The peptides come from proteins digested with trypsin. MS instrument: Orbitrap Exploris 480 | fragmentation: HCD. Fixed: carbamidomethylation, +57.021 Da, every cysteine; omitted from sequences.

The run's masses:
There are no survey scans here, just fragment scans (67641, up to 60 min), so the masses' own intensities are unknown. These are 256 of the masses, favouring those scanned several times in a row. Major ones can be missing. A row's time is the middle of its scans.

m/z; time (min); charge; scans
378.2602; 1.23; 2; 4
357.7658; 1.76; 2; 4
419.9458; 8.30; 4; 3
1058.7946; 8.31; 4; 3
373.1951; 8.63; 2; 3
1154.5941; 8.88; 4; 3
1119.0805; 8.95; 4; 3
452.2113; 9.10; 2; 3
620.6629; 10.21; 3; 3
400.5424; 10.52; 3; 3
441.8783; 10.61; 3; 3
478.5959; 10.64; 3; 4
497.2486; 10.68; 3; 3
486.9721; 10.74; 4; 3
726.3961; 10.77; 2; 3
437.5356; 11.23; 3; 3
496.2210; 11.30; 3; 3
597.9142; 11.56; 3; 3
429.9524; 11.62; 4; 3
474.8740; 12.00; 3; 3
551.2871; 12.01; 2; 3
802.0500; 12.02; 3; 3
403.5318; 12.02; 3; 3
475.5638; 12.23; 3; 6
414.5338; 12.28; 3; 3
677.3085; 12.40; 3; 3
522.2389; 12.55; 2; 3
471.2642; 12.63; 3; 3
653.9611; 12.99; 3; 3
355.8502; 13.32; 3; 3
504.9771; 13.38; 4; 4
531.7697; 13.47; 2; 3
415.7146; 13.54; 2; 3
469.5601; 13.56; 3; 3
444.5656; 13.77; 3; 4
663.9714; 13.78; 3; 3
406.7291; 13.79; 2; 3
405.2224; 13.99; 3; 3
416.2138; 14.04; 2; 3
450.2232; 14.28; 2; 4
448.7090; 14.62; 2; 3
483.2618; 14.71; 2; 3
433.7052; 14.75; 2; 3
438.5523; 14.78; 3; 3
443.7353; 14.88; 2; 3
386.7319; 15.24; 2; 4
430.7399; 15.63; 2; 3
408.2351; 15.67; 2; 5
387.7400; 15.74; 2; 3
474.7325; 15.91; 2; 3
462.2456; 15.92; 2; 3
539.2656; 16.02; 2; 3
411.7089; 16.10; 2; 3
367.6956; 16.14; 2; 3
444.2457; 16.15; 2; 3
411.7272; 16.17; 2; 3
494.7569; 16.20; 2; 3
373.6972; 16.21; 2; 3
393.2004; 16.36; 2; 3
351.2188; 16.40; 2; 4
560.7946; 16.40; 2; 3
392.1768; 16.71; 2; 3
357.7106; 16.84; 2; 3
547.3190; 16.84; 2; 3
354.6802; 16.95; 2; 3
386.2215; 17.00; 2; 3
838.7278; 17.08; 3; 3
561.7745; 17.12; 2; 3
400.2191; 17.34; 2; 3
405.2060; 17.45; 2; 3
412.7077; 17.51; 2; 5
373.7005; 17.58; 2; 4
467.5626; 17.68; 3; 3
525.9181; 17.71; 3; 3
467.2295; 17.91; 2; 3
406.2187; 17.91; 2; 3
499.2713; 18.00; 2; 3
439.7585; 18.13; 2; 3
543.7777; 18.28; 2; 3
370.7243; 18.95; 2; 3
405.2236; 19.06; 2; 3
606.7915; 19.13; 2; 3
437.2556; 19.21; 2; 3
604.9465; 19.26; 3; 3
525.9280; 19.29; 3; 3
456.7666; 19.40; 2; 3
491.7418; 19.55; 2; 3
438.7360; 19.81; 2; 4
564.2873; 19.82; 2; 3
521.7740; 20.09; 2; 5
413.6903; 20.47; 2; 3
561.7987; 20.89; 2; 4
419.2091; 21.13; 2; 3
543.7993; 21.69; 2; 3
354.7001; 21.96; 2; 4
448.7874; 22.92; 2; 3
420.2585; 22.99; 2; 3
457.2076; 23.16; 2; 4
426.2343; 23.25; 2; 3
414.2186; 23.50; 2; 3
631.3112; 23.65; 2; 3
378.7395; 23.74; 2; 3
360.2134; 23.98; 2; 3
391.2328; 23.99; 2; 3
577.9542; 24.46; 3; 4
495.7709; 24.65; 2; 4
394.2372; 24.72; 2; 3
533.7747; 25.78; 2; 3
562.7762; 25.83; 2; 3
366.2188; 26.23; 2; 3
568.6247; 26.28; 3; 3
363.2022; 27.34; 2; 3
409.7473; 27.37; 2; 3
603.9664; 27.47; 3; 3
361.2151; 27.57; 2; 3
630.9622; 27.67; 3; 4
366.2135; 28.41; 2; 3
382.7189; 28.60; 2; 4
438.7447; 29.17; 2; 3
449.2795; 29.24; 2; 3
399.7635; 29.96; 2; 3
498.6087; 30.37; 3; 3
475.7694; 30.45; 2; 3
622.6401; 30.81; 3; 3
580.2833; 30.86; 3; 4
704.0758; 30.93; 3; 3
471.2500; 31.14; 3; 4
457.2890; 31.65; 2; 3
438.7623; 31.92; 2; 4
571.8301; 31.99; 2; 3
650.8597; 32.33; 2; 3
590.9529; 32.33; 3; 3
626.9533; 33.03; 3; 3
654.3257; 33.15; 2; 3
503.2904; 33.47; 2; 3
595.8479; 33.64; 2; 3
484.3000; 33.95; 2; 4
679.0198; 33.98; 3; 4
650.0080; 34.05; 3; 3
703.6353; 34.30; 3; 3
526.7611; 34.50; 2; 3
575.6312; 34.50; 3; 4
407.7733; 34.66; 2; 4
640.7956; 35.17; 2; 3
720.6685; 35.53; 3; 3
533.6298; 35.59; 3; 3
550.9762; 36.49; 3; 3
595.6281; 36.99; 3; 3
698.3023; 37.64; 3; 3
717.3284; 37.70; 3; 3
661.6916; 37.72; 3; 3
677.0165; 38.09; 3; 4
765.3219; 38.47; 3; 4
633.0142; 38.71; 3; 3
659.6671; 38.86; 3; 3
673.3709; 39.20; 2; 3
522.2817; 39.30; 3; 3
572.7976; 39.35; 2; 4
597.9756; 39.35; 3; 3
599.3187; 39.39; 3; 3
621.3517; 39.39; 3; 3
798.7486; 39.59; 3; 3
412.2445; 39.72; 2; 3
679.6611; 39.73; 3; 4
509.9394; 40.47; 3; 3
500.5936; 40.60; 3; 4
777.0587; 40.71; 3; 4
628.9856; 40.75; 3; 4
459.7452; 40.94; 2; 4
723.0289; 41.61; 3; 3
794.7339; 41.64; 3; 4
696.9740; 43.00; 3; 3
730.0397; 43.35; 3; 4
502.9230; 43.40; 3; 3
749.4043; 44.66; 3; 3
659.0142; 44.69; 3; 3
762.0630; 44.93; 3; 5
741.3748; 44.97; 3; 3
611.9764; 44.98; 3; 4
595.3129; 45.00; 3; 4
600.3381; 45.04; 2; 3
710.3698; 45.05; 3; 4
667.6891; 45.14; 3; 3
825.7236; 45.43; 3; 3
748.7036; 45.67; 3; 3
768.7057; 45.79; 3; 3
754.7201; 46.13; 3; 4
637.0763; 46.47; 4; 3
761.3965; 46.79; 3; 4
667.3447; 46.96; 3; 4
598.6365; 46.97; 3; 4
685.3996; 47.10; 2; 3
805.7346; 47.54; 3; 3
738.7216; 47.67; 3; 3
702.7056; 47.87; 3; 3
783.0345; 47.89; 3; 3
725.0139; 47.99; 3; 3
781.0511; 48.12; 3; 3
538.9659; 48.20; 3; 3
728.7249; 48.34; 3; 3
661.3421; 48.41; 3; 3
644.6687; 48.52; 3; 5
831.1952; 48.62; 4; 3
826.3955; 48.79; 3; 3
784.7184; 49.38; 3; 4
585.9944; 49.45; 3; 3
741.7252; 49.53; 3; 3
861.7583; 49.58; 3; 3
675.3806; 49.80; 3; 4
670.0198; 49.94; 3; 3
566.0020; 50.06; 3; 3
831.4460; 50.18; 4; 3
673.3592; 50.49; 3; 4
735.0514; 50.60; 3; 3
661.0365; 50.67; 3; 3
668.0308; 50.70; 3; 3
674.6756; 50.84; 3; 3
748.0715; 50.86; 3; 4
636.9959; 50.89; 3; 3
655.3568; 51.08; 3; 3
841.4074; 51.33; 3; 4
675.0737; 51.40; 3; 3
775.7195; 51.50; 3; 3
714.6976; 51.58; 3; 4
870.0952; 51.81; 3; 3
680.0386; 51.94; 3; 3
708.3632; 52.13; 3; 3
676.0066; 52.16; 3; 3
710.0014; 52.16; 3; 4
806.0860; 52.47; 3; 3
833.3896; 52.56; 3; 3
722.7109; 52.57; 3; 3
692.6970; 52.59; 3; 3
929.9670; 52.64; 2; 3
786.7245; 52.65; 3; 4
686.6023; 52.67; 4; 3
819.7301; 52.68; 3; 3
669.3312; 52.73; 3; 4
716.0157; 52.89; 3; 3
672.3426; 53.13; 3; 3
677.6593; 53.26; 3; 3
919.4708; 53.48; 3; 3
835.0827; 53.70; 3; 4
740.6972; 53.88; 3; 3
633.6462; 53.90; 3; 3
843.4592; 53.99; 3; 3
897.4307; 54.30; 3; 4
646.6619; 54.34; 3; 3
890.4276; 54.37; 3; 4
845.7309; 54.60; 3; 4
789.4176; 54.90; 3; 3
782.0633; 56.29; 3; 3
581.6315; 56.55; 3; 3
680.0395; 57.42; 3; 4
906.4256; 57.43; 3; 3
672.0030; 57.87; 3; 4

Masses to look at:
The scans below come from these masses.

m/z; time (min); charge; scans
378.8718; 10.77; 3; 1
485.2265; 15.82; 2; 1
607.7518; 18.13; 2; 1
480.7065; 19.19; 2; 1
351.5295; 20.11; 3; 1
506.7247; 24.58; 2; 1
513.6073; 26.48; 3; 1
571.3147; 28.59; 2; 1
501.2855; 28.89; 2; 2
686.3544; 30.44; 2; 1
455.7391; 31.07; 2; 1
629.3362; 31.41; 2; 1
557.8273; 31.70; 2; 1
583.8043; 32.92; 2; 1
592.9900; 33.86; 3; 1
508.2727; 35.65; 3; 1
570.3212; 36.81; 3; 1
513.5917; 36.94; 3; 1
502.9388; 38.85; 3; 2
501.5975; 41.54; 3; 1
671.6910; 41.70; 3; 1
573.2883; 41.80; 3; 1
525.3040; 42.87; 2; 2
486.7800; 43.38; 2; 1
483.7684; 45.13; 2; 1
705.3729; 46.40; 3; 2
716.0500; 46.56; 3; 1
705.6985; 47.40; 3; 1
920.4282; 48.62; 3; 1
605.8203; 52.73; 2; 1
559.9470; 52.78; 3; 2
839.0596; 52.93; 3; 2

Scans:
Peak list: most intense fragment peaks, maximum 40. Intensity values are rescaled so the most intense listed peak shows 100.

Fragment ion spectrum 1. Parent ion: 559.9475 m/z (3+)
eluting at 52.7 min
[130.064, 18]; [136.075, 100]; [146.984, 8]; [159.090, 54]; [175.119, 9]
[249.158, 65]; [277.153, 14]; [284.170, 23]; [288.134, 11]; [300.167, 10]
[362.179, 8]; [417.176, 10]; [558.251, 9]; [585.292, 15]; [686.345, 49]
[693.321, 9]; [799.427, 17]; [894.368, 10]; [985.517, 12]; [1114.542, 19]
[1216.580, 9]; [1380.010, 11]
Identified fragments: 136.075 = imm(Y) | 249.158 = a2 | 159.090 = imm(W) | 686.345 = y6 | 284.170 = y2 | 1114.542 = y9 | 799.427 = y7 | 585.292 = y5 | 277.153 = b2 | 985.517 = y8 | 288.134 = internal WT | 300.167 = internal LW | 417.176 = internal WTE | 693.321 = b5
Assignment: YLWTEWLTSVDHK
Certainty: firm
Close rivals: none

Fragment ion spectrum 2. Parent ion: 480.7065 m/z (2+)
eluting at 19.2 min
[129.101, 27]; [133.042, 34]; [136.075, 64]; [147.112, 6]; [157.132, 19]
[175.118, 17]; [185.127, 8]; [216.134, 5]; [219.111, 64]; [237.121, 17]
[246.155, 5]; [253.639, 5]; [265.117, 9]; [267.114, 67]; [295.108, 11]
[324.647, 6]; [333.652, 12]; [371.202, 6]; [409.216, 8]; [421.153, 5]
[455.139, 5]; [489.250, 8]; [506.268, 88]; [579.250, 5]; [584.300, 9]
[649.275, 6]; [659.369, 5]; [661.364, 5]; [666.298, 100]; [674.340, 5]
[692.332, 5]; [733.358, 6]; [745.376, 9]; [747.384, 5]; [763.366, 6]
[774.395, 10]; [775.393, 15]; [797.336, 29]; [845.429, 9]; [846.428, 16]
Identified fragments: 666.298 = y5 | 506.268 = y4 | 267.114 = a2 | 136.075 = imm(Y) | 133.042 = imm(C(cam)) | 797.336 = y6 | 175.118 = y1 | 333.652 = y5^2+ | 295.108 = b2 | 409.216 = y3 | 649.275 = y5-NH3 | 455.139 = b3 | 253.639 = y4^2+ | 421.153 = internal CPY | 246.155 = y2
Assignment: YMCPYAR
Certainty: firm
Close rivals: none

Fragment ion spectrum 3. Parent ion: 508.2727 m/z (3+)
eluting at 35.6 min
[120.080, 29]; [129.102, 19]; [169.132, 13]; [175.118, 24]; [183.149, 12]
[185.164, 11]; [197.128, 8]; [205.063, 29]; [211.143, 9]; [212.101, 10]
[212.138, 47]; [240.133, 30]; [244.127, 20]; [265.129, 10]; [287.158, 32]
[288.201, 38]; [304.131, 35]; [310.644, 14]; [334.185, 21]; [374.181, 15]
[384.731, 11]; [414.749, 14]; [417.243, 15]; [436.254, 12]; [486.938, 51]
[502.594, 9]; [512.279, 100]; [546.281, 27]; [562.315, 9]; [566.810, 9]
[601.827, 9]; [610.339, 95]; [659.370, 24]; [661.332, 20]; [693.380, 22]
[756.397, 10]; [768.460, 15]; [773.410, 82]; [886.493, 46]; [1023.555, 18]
Identified fragments: 512.279 = y8^2+ | 610.339 = y10^2+ | 773.410 = y6 | 486.938 = parent-CH4SO^3+ | 886.493 = y7 | 288.201 = y2 | 304.131 = b3 | 240.133 = b3-CH4SO | 205.063 = b2 | 546.281 = y4 | 659.370 = y5 | 175.118 = y1 | 334.185 = internal PVH | 1023.555 = y8 | 417.243 = y3 | 169.132 = internal VP-CO | 436.254 = b5-CH4SO | 601.827 = y10-NH3^2+ | 502.594 = parent-NH3^3+ | 197.128 = internal VP
Assignment: M[+15.9949]GVPVHINIEEIR
Certainty: firm
Close rivals: none

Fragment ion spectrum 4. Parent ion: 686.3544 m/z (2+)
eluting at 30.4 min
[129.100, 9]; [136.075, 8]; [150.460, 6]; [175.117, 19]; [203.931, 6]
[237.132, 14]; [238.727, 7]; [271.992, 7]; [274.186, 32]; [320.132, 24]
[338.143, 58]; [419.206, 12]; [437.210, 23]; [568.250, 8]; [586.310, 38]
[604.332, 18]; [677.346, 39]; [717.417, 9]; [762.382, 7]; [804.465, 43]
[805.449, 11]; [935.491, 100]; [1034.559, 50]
Identified fragments: 935.491 = y9 | 338.143 = b3 | 1034.559 = y10 | 677.346 = parent-H2O^2+ | 586.310 = y11^2+ | 320.132 = b3-H2O | 437.210 = b4 | 175.117 = y1 | 604.332 = y6 | 237.132 = internal HV | 717.417 = y7 | 568.250 = b5
Assignment: EAHVMSLATSIGR
Certainty: firm
Close rivals: none

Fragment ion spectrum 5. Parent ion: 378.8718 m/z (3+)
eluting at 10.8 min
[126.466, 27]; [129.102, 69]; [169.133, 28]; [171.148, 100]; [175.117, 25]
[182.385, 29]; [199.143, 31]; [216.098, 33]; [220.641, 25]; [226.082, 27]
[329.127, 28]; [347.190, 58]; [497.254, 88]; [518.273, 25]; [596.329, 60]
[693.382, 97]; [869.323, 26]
Identified fragments: 171.148 = a2 | 693.382 = y7 | 497.254 = y5 | 596.329 = y6 | 347.190 = y7^2+ | 199.143 = b2 | 175.117 = y1 | 518.273 = y10^2+
Assignment: VVNEPVGGAHR
Certainty: firm
Close rivals: none

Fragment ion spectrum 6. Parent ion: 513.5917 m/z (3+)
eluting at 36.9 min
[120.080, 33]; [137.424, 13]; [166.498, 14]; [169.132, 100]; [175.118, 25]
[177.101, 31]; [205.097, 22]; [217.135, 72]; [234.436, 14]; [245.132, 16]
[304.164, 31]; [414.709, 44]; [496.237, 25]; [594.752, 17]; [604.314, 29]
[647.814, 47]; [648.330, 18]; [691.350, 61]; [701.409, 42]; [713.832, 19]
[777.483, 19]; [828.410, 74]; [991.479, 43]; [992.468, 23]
Identified fragments: 828.410 = y7 | 217.135 = a2 | 691.350 = y6 | 647.814 = y11^2+ | 414.709 = y7^2+ | 991.479 = y8 | 120.080 = imm(F) | 304.164 = internal GFV | 177.101 = internal GF-CO | 604.314 = y5 | 496.237 = y8^2+ | 175.118 = y1 | 992.468 = b9 | 205.097 = internal GF | 245.132 = b2
Assignment: LMGFVYHSGQLMR
Certainty: firm
Close rivals: none

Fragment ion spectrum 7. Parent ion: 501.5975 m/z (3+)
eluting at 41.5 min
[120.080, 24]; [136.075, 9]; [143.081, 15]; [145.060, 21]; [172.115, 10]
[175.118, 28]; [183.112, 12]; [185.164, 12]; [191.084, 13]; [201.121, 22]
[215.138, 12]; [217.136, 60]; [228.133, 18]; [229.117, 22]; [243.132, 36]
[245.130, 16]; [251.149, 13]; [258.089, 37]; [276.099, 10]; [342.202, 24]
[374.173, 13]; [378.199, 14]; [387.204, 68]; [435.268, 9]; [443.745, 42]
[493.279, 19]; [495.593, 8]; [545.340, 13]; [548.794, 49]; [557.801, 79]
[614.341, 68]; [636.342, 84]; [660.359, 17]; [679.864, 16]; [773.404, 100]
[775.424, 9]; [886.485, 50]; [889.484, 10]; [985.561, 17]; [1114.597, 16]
Identified fragments: 773.404 = y6 | 636.342 = y5 | 557.801 = y9^2+ | 387.204 = y6^2+ | 614.341 = y10^2+ | 217.136 = internal MI-CO | 886.485 = y7 | 548.794 = y9-H2O^2+ | 443.745 = y7^2+ | 258.089 = b3-H2O | 243.132 = internal IE | 175.118 = y1 | 120.080 = imm(F) | 342.202 = internal IEV | 229.117 = internal EV | 201.121 = internal EV-CO | 145.060 = b2 | 493.279 = y8^2+ | 679.864 = y11^2+ | 245.130 = internal MI | 1114.597 = y9 | 378.199 = y6-H2O^2+ | 374.173 = internal MIE | 251.149 = internal LH | 215.138 = internal IE-CO | 276.099 = b3 | 435.268 = y3 | 495.593 = parent-H2O^3+
Assignment: GSMIEVLHSNFIR
Certainty: firm
Close rivals: none

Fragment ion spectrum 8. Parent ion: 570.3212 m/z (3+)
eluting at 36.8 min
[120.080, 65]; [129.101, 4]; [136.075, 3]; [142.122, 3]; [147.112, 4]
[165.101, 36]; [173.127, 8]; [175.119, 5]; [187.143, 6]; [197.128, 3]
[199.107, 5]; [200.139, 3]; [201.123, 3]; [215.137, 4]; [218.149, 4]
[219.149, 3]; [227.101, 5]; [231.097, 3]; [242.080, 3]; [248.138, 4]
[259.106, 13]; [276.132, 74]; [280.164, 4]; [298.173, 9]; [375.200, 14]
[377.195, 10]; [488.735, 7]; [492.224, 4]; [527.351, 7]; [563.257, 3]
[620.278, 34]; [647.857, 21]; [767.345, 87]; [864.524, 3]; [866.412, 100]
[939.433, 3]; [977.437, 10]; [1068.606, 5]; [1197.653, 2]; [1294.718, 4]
Identified fragments: 120.080 = imm(F) | 647.857 = y12^2+ | 298.173 = b3-H2O | 527.351 = y5 | 187.143 = a2 | 1068.606 = y10 | 215.137 = b2 | 129.101 = y1-H2O | 147.112 = y1 | 218.149 = y2 | 197.128 = b2-H2O | 864.524 = y8 | 200.139 = y2-H2O | 201.123 = y2-NH3 | 1197.653 = y11
Assignment: ITTVPEGFTVHPLVAK
Certainty: good
Close rivals: none

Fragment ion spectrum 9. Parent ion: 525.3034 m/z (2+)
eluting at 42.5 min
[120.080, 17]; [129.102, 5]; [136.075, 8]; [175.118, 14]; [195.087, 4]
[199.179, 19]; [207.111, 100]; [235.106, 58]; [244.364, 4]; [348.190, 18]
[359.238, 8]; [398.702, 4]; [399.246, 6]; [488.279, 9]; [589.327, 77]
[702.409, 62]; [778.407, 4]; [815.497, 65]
Identified fragments: 207.111 = a2 | 589.327 = y5 | 815.497 = y7 | 702.409 = y6 | 235.106 = b2 | 348.190 = b3 | 120.080 = imm(F) | 175.118 = y1 | 488.279 = y4 | 359.238 = y3 | 399.246 = y7-H2O^2+
Assignment: SFLITEALR
Certainty: firm
Close rivals: none

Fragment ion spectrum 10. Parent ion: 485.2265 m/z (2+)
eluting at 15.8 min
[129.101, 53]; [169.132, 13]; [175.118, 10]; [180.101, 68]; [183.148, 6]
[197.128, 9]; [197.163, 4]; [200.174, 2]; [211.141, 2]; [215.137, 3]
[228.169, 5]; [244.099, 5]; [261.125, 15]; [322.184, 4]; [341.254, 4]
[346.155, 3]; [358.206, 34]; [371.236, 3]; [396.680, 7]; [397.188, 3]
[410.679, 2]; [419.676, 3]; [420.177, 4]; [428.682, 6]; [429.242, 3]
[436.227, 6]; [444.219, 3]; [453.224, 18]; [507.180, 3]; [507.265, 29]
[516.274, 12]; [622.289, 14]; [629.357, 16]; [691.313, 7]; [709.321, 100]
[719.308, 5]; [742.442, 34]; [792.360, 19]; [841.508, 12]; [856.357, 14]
Identified fragments: 709.321 = y6 | 507.265 = y4 | 792.360 = y7-CH4SO | 453.224 = parent-CH4SO^2+ | 261.125 = b2 | 856.357 = y7 | 622.289 = y5 | 175.118 = y1 | 197.128 = b2-CH4SO | 396.680 = y7-CH4SO^2+ | 691.313 = y6-H2O | 436.227 = y3 | 428.682 = y7^2+ | 322.184 = y2 | 346.155 = y6-H2O^2+ | 419.676 = y7-H2O^2+
Assignment: LM[+15.9949]SDANFR
Certainty: firm
Close rivals: none
Probably co-isolated: KVIISAPGGK (2+, m/z 485.31): 228.169 = b2 | 341.254 = b3 | 358.206 = y4 | 429.242 = y5 | 516.274 = y6 | 629.357 = y7 | 742.442 = y8 | 841.508 = y9

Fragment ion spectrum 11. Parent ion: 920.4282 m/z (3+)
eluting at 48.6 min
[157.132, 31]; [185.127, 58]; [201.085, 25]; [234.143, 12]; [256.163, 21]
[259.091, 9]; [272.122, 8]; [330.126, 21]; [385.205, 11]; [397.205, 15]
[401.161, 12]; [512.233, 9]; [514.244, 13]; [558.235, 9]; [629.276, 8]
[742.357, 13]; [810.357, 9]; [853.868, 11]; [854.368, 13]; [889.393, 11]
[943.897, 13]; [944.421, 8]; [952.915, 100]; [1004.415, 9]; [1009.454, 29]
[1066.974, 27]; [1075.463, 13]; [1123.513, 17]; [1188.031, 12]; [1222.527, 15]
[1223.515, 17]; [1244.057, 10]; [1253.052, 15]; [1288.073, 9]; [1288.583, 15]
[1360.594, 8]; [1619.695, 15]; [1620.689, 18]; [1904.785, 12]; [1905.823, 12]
Identified fragments: 952.915 = y16^2+ | 185.127 = b2 | 157.132 = a2 | 1009.454 = y17^2+ | 1066.974 = y18^2+ | 201.085 = internal AE | 256.163 = b3 | 330.126 = internal AEE | 1620.689 = y13 iso1 | 1123.513 = y19^2+ | 397.205 = y3 | 1288.583 = y22^2+ iso1 | 1222.527 = y10 | 1619.695 = y13 | 854.368 = y14^2+ iso1 | 514.244 = b5 | 742.357 = b7 | 943.897 = y16-H2O^2+ | 1075.463 = y9 | 234.143 = y2 | 1188.031 = y20^2+ | 853.868 = y14^2+ | 385.205 = b4 | 889.393 = y7 | 1244.057 = y21-NH3^2+ | 512.233 = y4 | 259.091 = internal EE | 1288.073 = y22^2+ | 810.357 = y13^2+ | 1004.415 = y8 | 272.122 = internal AAE
Assignment: LAAEELDLPTSPYHFADTFEDYSK
Certainty: firm
Close rivals: none

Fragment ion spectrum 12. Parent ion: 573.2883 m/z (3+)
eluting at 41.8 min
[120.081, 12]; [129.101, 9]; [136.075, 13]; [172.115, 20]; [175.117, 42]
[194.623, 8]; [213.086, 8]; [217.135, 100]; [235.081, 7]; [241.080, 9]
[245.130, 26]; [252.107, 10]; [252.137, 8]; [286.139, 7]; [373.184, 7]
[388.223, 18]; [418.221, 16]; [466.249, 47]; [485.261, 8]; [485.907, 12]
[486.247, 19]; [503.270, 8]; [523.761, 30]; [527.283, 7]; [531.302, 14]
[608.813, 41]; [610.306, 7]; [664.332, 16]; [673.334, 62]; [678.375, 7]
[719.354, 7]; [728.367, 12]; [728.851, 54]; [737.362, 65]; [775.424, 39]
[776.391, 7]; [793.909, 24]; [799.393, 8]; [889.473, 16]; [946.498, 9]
Identified fragments: 217.135 = a2 | 737.362 = y13^2+ | 673.334 = y12^2+ | 728.851 = y13-NH3^2+ | 466.249 = y8^2+ | 175.117 = y1 | 608.813 = y11^2+ | 523.761 = y9^2+ | 245.130 = b2 | 793.909 = y14^2+ | 664.332 = y12-H2O^2+ | 194.623 = y3^2+ | 252.137 = y4^2+ | 503.270 = y4 | 286.139 = internal AVD | 373.184 = b3
Assignment: MLQEAVDSLLDN[+0.9840]GRR
Certainty: firm
Close rivals: none

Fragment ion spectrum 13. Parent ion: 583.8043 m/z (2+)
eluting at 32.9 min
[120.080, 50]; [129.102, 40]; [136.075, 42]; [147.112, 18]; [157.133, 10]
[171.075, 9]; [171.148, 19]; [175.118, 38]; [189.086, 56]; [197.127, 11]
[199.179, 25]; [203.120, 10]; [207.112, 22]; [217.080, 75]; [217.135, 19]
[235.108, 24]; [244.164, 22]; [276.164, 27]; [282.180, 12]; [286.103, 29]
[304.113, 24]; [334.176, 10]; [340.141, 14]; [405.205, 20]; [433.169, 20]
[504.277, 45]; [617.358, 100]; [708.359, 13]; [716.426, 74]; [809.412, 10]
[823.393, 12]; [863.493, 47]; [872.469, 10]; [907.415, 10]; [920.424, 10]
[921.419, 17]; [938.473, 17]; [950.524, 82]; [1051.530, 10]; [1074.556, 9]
Identified fragments: 617.358 = y5 | 950.524 = y8 | 217.080 = b2 | 716.426 = y6 | 189.086 = a2 | 120.080 = imm(F) | 863.493 = y7 | 504.277 = y4 | 175.118 = y1 | 286.103 = b3-H2O | 276.164 = y2 | 235.108 = internal SF | 304.113 = b3 | 207.112 = internal SF-CO | 433.169 = b4-H2O | 405.205 = y3 | 334.176 = internal SFV
Assignment: SESFVLVETR
Certainty: firm
Close rivals: none

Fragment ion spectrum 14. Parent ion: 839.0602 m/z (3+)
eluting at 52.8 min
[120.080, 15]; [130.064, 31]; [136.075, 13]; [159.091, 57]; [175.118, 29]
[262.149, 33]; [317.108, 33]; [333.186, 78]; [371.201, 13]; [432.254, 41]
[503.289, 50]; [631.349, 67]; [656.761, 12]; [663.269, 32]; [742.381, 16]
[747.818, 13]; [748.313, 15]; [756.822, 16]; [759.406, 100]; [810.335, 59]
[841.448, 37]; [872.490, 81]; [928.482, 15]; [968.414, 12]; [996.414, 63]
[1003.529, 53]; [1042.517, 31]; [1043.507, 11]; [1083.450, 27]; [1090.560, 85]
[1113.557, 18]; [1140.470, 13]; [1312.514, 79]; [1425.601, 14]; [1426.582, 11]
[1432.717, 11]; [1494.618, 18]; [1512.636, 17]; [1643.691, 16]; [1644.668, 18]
Identified fragments: 1312.514 = b11 | 996.414 = b7 | 810.335 = b6 | 159.091 = imm(W) | 317.108 = internal SGGD | 663.269 = b5 | 175.118 = y1 | 1083.450 = b8 | 120.080 = imm(F) | 1425.601 = b12 | 1140.470 = b9 | 656.761 = b11^2+ | 968.414 = a7
Assignment: RFEDDFWSGGDLAMLQ[+0.9840]QAVATR isolated at M+1
Certainty: tentative
Close rivals: RFEDDFWSGGDLAMLQQ[+0.9840]AVATR isolated at M+1 (tentative); RFEDDFWSGGDLAMLQQAVATR isolated at M+2 (speculative)
Either deamidation, or the instrument picked a heavier isotope.

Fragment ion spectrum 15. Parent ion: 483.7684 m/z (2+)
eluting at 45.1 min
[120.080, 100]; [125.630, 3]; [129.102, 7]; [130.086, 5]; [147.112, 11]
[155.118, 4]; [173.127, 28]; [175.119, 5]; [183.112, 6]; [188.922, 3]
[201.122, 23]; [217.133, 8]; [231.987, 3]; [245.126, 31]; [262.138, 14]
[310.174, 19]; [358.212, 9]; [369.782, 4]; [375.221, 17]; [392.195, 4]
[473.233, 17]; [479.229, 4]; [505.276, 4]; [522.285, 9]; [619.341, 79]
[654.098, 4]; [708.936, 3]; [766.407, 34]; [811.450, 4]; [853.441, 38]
Identified fragments: 120.080 = imm(F) | 619.341 = y5 | 853.441 = y7 | 766.407 = y6 | 245.126 = internal FP | 173.127 = a2 | 201.122 = b2 | 310.174 = y5^2+ | 473.233 = internal PFID | 375.221 = y3 | 262.138 = y2 | 147.112 = y1 | 522.285 = y4 | 358.212 = internal PFI | 217.133 = internal FP-CO | 129.102 = y1-H2O | 183.112 = b2-H2O | 130.086 = y1-NH3 | 479.229 = internal SFPF | 392.195 = internal FPF | 505.276 = internal FPFI
Assignment: LSFPFIDK
Certainty: firm
Close rivals: none

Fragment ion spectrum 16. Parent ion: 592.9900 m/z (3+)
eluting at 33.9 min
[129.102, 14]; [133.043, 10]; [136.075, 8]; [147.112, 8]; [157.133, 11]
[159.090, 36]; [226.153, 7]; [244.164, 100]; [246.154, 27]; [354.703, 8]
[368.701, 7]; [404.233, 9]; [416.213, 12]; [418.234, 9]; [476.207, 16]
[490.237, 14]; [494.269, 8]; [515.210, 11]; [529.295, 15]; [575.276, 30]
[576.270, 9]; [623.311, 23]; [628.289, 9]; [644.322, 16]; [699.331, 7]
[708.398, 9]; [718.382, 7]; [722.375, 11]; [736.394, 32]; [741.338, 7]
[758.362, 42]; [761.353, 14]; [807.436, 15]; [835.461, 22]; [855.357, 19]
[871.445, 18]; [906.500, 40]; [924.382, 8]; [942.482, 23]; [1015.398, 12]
Identified fragments: 244.164 = y2 | 758.362 = y7 | 906.500 = b8 | 736.394 = b6 | 942.482 = y9 | 623.311 = b5 | 835.461 = b7 | 871.445 = y8 | 644.322 = y6 | 529.295 = y5 | 129.102 = y1-H2O | 416.213 = y4 | 418.234 = b7^2+ | 708.398 = a6 | 494.269 = b4 | 147.112 = y1 | 368.701 = b6^2+ | 226.153 = y2-H2O | 741.338 = y7-NH3 | 718.382 = b6-H2O
Assignment: KHDIEIVAINDLGDPK
Certainty: firm
Close rivals: none
Probably co-isolated: RGFEYSDCWVDDAR (3+, m/z 592.59): 246.154 = y2 | 476.207 = y4 | 490.237 = b4 | 575.276 = y5 | 761.353 = y6 | 855.357 = b7

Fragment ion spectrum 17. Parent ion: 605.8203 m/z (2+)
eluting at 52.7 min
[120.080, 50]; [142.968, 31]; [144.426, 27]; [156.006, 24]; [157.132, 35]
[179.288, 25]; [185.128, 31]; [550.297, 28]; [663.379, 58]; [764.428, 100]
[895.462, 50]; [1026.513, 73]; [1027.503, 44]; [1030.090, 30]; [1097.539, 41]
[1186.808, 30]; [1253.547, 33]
Identified fragments: 764.428 = y6 | 1026.513 = y8 | 663.379 = y5 | 120.080 = imm(F) | 895.462 = y7 | 1097.539 = y9 | 157.132 = a2 | 185.128 = b2 | 550.297 = y4
Assignment: LAMMTLDIFR
Certainty: firm
Close rivals: none

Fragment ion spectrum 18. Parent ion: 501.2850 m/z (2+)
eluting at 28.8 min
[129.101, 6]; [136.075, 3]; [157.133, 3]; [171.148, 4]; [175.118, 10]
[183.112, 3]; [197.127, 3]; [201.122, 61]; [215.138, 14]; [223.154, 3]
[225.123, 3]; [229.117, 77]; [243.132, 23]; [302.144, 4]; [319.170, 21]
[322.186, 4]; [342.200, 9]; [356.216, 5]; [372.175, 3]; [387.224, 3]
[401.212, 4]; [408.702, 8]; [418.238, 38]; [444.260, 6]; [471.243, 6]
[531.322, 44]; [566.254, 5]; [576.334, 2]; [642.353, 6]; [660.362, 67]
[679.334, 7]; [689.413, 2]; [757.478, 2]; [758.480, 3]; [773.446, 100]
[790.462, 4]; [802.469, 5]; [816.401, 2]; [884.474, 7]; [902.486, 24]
Identified fragments: 773.446 = y7 | 229.117 = b2 | 660.362 = y6 | 201.122 = a2 | 531.322 = y5 | 418.238 = y4 | 902.486 = y8 | 243.132 = internal EI | 319.170 = y3 | 215.138 = internal EI-CO | 175.118 = y1 | 342.200 = b3 | 884.474 = y8-H2O | 471.243 = b4 | 642.353 = y6-H2O | 356.216 = internal IEI | 302.144 = y3-NH3 | 401.212 = y4-NH3 | 387.224 = y7^2+ | 225.123 = internal EI-H2O | 372.175 = internal EIE
Assignment: VEIEIVGSR
Certainty: firm
Close rivals: none

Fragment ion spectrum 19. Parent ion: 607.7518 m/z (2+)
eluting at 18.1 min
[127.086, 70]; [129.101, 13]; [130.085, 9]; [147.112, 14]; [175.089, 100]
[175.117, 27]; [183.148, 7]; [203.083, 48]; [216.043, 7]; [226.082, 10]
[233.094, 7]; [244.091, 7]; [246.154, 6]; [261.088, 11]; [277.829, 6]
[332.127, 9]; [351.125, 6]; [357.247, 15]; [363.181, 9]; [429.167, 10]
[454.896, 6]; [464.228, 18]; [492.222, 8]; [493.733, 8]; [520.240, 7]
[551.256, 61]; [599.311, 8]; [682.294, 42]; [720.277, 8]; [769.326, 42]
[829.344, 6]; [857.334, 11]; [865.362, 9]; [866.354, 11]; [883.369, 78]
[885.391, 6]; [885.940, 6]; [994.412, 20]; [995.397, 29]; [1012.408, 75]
Identified fragments: 175.089 = a2 | 883.369 = y8 | 1012.408 = y9 | 551.256 = y5 | 203.083 = b2 | 769.326 = y7 | 682.294 = y6 | 995.397 = y9-NH3 | 175.117 = y1 | 994.412 = y9-H2O | 464.228 = y4 | 866.354 = y8-NH3 | 261.088 = internal ME | 226.082 = internal EN-H2O | 363.181 = y3 | 332.127 = b3 | 865.362 = y8-H2O | 233.094 = internal ME-CO | 244.091 = internal EN
Assignment: AMENSMSTGMR
Certainty: firm
Close rivals: none

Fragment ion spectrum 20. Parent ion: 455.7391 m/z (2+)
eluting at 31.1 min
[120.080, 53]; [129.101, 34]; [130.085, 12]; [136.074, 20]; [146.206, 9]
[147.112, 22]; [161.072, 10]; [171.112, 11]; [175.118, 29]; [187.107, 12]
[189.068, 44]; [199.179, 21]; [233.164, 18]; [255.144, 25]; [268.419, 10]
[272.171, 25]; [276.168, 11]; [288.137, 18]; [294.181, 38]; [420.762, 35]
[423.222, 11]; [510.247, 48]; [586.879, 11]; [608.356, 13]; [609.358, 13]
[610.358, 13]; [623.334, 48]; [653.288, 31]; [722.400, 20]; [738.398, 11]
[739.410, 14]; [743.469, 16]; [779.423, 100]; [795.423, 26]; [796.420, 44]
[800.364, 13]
Identified fragments: 779.423 = y7 | 120.080 = imm(F) | 510.247 = y4 | 623.334 = y5 | 189.068 = b2 | 294.181 = y2 | 129.101 = y1-H2O | 147.112 = y1 | 722.400 = y6 | 288.137 = b3 | 130.085 = y1-NH3 | 423.222 = y3 | 276.168 = y2-H2O | 161.072 = a2
Assignment: MGVISEFK
Certainty: fair
Close rivals: MGVLSEFK (speculative)
Mass alone cannot separate the I and L versions.

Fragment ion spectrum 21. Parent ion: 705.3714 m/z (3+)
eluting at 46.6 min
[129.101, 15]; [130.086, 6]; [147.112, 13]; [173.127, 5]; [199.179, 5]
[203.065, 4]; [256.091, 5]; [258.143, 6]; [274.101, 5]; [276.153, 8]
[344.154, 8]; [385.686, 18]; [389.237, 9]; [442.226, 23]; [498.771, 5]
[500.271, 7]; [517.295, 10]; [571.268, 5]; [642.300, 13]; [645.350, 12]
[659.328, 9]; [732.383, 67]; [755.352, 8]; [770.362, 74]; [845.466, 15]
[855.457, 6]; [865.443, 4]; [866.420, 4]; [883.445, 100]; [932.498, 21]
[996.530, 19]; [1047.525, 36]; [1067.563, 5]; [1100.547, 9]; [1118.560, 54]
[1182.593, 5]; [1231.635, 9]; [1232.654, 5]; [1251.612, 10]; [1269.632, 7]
Identified fragments: 883.445 = b8 | 770.362 = b7 | 732.383 = y6 | 1118.560 = y10 | 1047.525 = y9 | 442.226 = b8^2+ | 932.498 = y8 | 996.530 = b9 | 385.686 = b7^2+ | 129.101 = y1-H2O | 845.466 = y7 | 147.112 = y1 | 642.300 = b6 | 645.350 = y5 | 1251.612 = b12-H2O | 517.295 = y4 | 1231.635 = y11 | 389.237 = y3 | 1100.547 = y10-H2O | 344.154 = internal SQQ | 276.153 = y2 | 500.271 = y4-NH3 | 1269.632 = b12 | 258.143 = y2-H2O | 130.086 = y1-NH3 | 1067.563 = b10 | 498.771 = b9^2+ | 274.101 = internal ADS | 571.268 = b5 | 256.091 = internal ADS-H2O | 1182.593 = b11 | 866.420 = b8-NH3 | 865.443 = b8-H2O | 203.065 = internal DS
Assignment: KPETDAQLIADSISQQLEK
Certainty: firm
Close rivals: none

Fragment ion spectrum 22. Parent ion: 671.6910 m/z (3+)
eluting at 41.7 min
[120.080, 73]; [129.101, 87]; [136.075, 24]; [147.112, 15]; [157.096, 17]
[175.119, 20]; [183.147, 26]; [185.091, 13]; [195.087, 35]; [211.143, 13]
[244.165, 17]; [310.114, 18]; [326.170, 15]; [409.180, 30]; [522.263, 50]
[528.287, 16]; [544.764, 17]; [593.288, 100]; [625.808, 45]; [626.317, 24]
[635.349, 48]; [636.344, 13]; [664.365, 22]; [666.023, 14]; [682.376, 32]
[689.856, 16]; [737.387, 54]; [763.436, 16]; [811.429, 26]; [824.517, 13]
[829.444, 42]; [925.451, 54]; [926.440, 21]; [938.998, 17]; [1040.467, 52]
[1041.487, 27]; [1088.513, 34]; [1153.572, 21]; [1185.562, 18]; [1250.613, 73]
Identified fragments: 120.080 = imm(F) | 1250.613 = y12 | 925.451 = y9 | 737.387 = y7 | 1040.467 = y10 | 522.263 = b5 | 635.349 = b6 | 625.808 = y12^2+ | 195.087 = b2 | 409.180 = b4 | 183.147 = internal PL-CO | 1153.572 = y11 | 175.119 = y1 | 310.114 = b3 | 763.436 = b7 | 689.856 = y13^2+ | 326.170 = internal PLD | 666.023 = parent-NH3^3+ | 211.143 = internal PL
Assignment: HGDVILKPLDGMGGTSIFR
Certainty: firm
Close rivals: none

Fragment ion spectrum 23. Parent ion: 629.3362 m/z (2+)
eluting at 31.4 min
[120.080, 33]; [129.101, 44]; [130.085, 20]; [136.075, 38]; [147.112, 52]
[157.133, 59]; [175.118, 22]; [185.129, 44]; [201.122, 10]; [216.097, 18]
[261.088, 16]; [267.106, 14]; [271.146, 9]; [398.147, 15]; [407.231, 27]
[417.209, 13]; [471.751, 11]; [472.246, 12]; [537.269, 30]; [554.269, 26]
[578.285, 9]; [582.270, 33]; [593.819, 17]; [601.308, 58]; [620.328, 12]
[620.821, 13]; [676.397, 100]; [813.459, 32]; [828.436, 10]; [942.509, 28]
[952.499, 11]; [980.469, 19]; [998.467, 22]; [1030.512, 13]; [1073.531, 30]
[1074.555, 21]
Identified fragments: 676.397 = y6 | 157.133 = a2 | 147.112 = y1 | 185.129 = b2 | 129.101 = y1-H2O | 120.080 = imm(F) | 582.270 = b5 | 813.459 = y7 | 1073.531 = y9 | 537.269 = y9^2+ | 942.509 = y8 | 407.231 = y7^2+ | 554.269 = a5 | 998.467 = b9 | 130.085 = y1-NH3 | 980.469 = b9-H2O | 593.819 = y10^2+ | 261.088 = internal ME | 398.147 = internal MEH | 267.106 = internal EH | 620.821 = parent-NH3^2+ | 417.209 = internal PAFT | 620.328 = parent-H2O^2+ | 471.751 = y8^2+
Assignment: ALMEHPAFTLK
Certainty: firm
Close rivals: none

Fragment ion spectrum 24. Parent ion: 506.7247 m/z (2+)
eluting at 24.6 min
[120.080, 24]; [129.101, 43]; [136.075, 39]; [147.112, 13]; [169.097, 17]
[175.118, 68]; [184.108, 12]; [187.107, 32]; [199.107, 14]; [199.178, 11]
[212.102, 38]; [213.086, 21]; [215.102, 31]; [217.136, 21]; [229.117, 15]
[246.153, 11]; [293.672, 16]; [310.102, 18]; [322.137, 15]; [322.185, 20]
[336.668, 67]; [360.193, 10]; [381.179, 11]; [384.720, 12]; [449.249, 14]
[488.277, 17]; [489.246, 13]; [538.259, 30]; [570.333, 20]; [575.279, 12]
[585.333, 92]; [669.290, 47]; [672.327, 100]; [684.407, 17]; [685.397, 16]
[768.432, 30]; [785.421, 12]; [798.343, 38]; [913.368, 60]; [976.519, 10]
Identified fragments: 175.118 = y1 | 913.368 = y7 | 669.290 = y5 | 798.343 = y6 | 187.107 = a2 | 215.102 = b2 | 538.259 = y4 | 120.080 = imm(F) | 322.185 = y2
Assignment: VDEMSEFR
Certainty: firm
Close rivals: none

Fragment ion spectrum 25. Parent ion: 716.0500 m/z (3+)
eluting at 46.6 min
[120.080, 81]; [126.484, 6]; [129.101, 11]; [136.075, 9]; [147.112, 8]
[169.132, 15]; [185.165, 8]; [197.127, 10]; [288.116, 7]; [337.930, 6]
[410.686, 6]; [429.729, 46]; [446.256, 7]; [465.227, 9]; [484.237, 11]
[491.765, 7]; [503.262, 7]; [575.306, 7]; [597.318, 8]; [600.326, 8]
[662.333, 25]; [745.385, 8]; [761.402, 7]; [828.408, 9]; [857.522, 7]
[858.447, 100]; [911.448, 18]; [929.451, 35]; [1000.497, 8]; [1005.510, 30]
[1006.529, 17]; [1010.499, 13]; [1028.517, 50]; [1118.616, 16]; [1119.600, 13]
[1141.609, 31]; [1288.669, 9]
Identified fragments: 858.447 = y8 | 120.080 = imm(F) | 1028.517 = b10 | 429.729 = y8^2+ | 929.451 = b9 | 1141.609 = b11 | 1005.510 = y9 | 662.333 = y6 | 911.448 = b9-H2O | 1118.616 = y10 | 169.132 = internal PV-CO | 1010.499 = b10-H2O | 129.101 = y1-H2O | 484.237 = internal PVSEA | 197.127 = internal PV | 465.227 = b9^2+ | 828.408 = b8 | 1288.669 = b12 | 597.318 = internal PVSEAI | 600.326 = y11-H2O^2+ | 1000.497 = b19^2+ | 147.112 = y1 | 761.402 = y7 | 575.306 = y5 | 503.262 = y9^2+ | 446.256 = y4 | 288.116 = internal SEA
Assignment: KLADEVGDTVLFPVSEAIDK
Certainty: firm
Close rivals: none

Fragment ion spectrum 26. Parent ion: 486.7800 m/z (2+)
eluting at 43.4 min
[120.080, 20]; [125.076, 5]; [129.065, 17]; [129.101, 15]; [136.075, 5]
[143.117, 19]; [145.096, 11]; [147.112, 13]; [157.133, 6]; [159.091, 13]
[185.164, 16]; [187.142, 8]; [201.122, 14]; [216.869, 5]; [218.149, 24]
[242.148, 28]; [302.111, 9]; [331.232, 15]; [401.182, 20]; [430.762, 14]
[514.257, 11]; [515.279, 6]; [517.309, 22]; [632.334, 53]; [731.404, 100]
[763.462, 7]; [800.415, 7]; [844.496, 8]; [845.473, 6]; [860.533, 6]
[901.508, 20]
Identified fragments: 731.404 = y6 | 632.334 = y5 | 242.148 = b3 | 218.149 = y2 | 517.309 = y4 | 901.508 = y8 | 401.182 = internal VDW | 129.065 = b2 | 331.232 = y3 | 129.101 = y1-H2O | 201.122 = y2-NH3 | 159.091 = imm(W) | 147.112 = y1 | 302.111 = internal DW
Assignment: AGIVDWLAK
Certainty: firm
Close rivals: none

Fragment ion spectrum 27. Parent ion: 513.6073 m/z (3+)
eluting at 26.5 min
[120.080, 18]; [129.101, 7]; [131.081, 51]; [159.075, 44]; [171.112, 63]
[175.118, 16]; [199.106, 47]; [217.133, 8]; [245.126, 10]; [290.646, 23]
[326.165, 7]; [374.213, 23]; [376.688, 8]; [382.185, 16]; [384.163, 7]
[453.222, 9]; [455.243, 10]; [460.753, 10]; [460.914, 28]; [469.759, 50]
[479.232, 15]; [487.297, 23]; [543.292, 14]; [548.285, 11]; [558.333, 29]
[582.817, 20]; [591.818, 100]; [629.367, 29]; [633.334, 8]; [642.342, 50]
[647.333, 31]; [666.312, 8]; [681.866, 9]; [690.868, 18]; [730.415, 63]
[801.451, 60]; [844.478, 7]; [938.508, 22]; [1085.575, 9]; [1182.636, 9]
Identified fragments: 591.818 = y11^2+ | 730.415 = y7 | 171.112 = internal PT-CO | 801.451 = y8 | 131.081 = a2 | 642.342 = y12^2+ | 469.759 = y9^2+ | 199.106 = internal PT | 159.075 = b2 | 629.367 = y6 | 558.333 = y5 | 460.914 = y13^3+ | 487.297 = y4 | 374.213 = y3 | 938.508 = y9 | 582.817 = y11-H2O^2+ | 120.080 = imm(F) | 690.868 = y13^2+ | 382.185 = internal PFH | 175.118 = y1 | 543.292 = y10^2+ | 460.753 = y9-H2O^2+ | 245.126 = internal PF | 1182.636 = y11 | 453.222 = internal PFHA | 1085.575 = y10 | 681.866 = y13-H2O^2+ | 217.133 = internal PF-CO | 633.334 = y12-H2O^2+
Assignment: ASPTPFHATAALAQR
Certainty: firm
Close rivals: none

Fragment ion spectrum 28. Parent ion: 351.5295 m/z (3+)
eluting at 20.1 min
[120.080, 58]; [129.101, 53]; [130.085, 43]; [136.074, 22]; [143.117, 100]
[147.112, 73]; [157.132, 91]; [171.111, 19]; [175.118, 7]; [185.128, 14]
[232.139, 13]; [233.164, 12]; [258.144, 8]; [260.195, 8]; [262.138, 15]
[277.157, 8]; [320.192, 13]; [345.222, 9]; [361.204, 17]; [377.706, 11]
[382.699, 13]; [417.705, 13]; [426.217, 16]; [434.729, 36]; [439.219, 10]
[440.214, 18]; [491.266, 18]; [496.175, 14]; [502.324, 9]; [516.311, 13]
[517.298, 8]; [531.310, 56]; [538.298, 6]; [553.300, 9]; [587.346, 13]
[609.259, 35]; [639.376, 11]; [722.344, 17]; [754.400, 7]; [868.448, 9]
Identified fragments: 157.132 = a2 | 147.112 = y1 | 129.101 = y1-H2O | 130.085 = y1-NH3 | 434.729 = y7^2+ | 491.266 = y8^2+ | 426.217 = y7-NH3^2+ | 496.175 = internal NDHE | 185.128 = b2 | 320.192 = y5^2+ | 639.376 = y5 | 377.706 = y6^2+ | 868.448 = y7 | 502.324 = y4 | 260.195 = y2 | 754.400 = y6
Assignment: ALNDHELIK
Certainty: firm
Close rivals: none

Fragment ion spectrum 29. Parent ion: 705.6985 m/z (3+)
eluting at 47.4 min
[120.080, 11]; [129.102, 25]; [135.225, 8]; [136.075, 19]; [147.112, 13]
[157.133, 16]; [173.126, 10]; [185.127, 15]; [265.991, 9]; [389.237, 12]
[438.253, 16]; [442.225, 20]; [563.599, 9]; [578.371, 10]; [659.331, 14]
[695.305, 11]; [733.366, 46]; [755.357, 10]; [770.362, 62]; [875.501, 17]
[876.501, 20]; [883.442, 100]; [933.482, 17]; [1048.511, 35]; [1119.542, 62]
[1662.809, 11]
Identified fragments: 883.442 = b8 | 770.362 = b7 | 1119.542 = y10 | 733.366 = y6 | 1048.511 = y9 | 129.102 = y1-H2O | 442.225 = b8^2+ | 933.482 = y8 | 157.133 = internal IA-CO | 185.127 = internal IA | 147.112 = y1 | 389.237 = y3
Assignment: KPETDAQLIADSISQQ[+0.9840]LEK
Certainty: tentative
Close rivals: KPETDAQLIADSISQ[+0.9840]QLEK (tentative)
Positional isomers that this scan does not fully resolve.

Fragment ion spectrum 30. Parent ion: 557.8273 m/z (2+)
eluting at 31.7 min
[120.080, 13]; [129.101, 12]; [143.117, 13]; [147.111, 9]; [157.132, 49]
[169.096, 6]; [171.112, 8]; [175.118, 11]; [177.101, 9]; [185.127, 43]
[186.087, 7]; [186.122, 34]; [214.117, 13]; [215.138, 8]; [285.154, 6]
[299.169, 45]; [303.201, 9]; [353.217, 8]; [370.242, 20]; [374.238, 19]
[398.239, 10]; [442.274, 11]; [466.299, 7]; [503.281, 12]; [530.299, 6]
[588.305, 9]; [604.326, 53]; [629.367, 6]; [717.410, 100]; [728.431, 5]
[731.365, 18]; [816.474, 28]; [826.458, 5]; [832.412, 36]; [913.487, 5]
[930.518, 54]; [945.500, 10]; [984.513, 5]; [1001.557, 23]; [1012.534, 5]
Identified fragments: nothing assigned
Assignment: unknown

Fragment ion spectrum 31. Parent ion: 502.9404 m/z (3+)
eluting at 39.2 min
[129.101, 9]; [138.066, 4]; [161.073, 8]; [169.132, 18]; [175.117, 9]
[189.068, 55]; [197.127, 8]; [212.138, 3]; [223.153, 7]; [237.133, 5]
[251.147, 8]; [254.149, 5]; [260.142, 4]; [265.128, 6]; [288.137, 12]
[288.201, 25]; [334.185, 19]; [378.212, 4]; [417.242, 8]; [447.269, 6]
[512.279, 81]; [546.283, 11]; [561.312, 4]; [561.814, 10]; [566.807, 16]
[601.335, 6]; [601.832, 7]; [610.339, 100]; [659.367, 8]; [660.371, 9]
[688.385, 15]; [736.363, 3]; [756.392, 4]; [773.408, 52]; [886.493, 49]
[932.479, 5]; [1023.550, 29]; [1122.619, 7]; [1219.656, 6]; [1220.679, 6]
Against scan 3, this peptide measures about 16.00 Da lighter. The peaks in common include that scan's y3, y4, y5, y6, y7, y8, y8^2+ and y10^2+. Shifted by that mass: that scan's b2 to 189.068, b3 to 288.137.
Identified fragments: 610.339 = y10^2+ | 512.279 = y8^2+ | 189.068 = b2 | 773.408 = y6 | 886.493 = y7 | 1023.550 = y8 | 288.201 = y2 | 334.185 = internal PVH | 169.132 = internal VP-CO | 688.385 = y12^2+ | 288.137 = b3 | 546.283 = y4 | 561.814 = y9^2+ | 175.117 = y1 | 251.147 = internal HI | 197.127 = internal VP | 417.242 = y3 | 659.367 = y5 | 161.073 = a2 | 1122.619 = y9 | 601.832 = y10-H2O^2+ iso1 | 223.153 = internal HI-CO | 447.269 = internal PVHI | 601.335 = y10-H2O^2+ | 254.149 = internal GVP | 237.133 = internal VH | 260.142 = a3 | 561.312 = internal PVHIN
Assignment: MGVPVHINIEEIR
Certainty: firm
Close rivals: none

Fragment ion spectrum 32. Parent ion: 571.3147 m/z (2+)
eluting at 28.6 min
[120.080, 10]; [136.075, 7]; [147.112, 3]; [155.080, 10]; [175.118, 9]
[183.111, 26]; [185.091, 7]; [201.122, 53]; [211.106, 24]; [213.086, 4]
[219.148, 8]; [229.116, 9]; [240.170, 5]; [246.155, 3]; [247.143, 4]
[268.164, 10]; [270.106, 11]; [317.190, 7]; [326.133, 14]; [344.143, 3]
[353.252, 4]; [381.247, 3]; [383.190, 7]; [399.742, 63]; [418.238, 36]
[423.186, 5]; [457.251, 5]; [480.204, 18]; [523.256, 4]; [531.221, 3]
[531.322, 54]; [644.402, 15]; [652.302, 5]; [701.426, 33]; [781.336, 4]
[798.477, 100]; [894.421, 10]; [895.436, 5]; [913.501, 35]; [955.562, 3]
Identified fragments: 798.477 = y8 | 399.742 = y8^2+ | 531.322 = y5 | 201.122 = a2 | 418.238 = y4 | 913.501 = y9 | 701.426 = y7 | 211.106 = b2-H2O | 480.204 = b5-H2O | 644.402 = y6 | 326.133 = b3-H2O | 270.106 = internal DPG | 268.164 = internal PGL | 155.080 = internal PG | 229.116 = b2 | 175.118 = y1 | 317.190 = y3 | 383.190 = internal DPGL | 185.091 = internal DP-CO | 423.186 = b4-H2O | 457.251 = y9^2+ | 213.086 = internal DP | 381.247 = internal PGLI | 246.155 = y2 | 344.143 = b3
Assignment: EVDPGLITAAR
Certainty: firm
Close rivals: none

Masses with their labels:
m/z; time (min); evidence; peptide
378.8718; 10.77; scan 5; VVNEPVGGAHR
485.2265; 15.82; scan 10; LM[+15.9949]SDANFR
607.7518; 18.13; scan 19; AMENSMSTGMR
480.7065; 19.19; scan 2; YMCPYAR
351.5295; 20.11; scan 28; ALNDHELIK
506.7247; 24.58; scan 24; VDEMSEFR
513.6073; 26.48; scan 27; ASPTPFHATAALAQR
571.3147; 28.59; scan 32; EVDPGLITAAR
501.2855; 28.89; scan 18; VEIEIVGSR
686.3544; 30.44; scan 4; EAHVMSLATSIGR
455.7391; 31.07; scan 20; MGVISEFK (I or L uncertain)
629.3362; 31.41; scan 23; ALMEHPAFTLK
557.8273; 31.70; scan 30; not assigned
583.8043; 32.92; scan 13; SESFVLVETR
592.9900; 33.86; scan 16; KHDIEIVAINDLGDPK
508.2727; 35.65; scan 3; M[+15.9949]GVPVHINIEEIR
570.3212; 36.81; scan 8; ITTVPEGFTVHPLVAK
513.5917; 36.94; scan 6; LMGFVYHSGQLMR
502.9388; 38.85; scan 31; MGVPVHINIEEIR
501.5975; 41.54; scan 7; GSMIEVLHSNFIR
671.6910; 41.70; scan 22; HGDVILKPLDGMGGTSIFR
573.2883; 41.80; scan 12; MLQEAVDSLLDN[+0.9840]GRR
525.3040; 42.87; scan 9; SFLITEALR
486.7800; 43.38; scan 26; AGIVDWLAK
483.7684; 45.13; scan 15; LSFPFIDK
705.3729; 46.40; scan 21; KPETDAQLIADSISQQLEK
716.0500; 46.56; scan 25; KLADEVGDTVLFPVSEAIDK
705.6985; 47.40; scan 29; KPETDAQLIADSISQQ[+0.9840]LEK (site uncertain)
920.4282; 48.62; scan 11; LAAEELDLPTSPYHFADTFEDYSK
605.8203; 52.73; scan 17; LAMMTLDIFR
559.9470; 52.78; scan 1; YLWTEWLTSVDHK
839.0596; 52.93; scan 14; RFEDDFWSGGDLAMLQ[+0.9840]QAVATR isolated at M+1 (uncertain)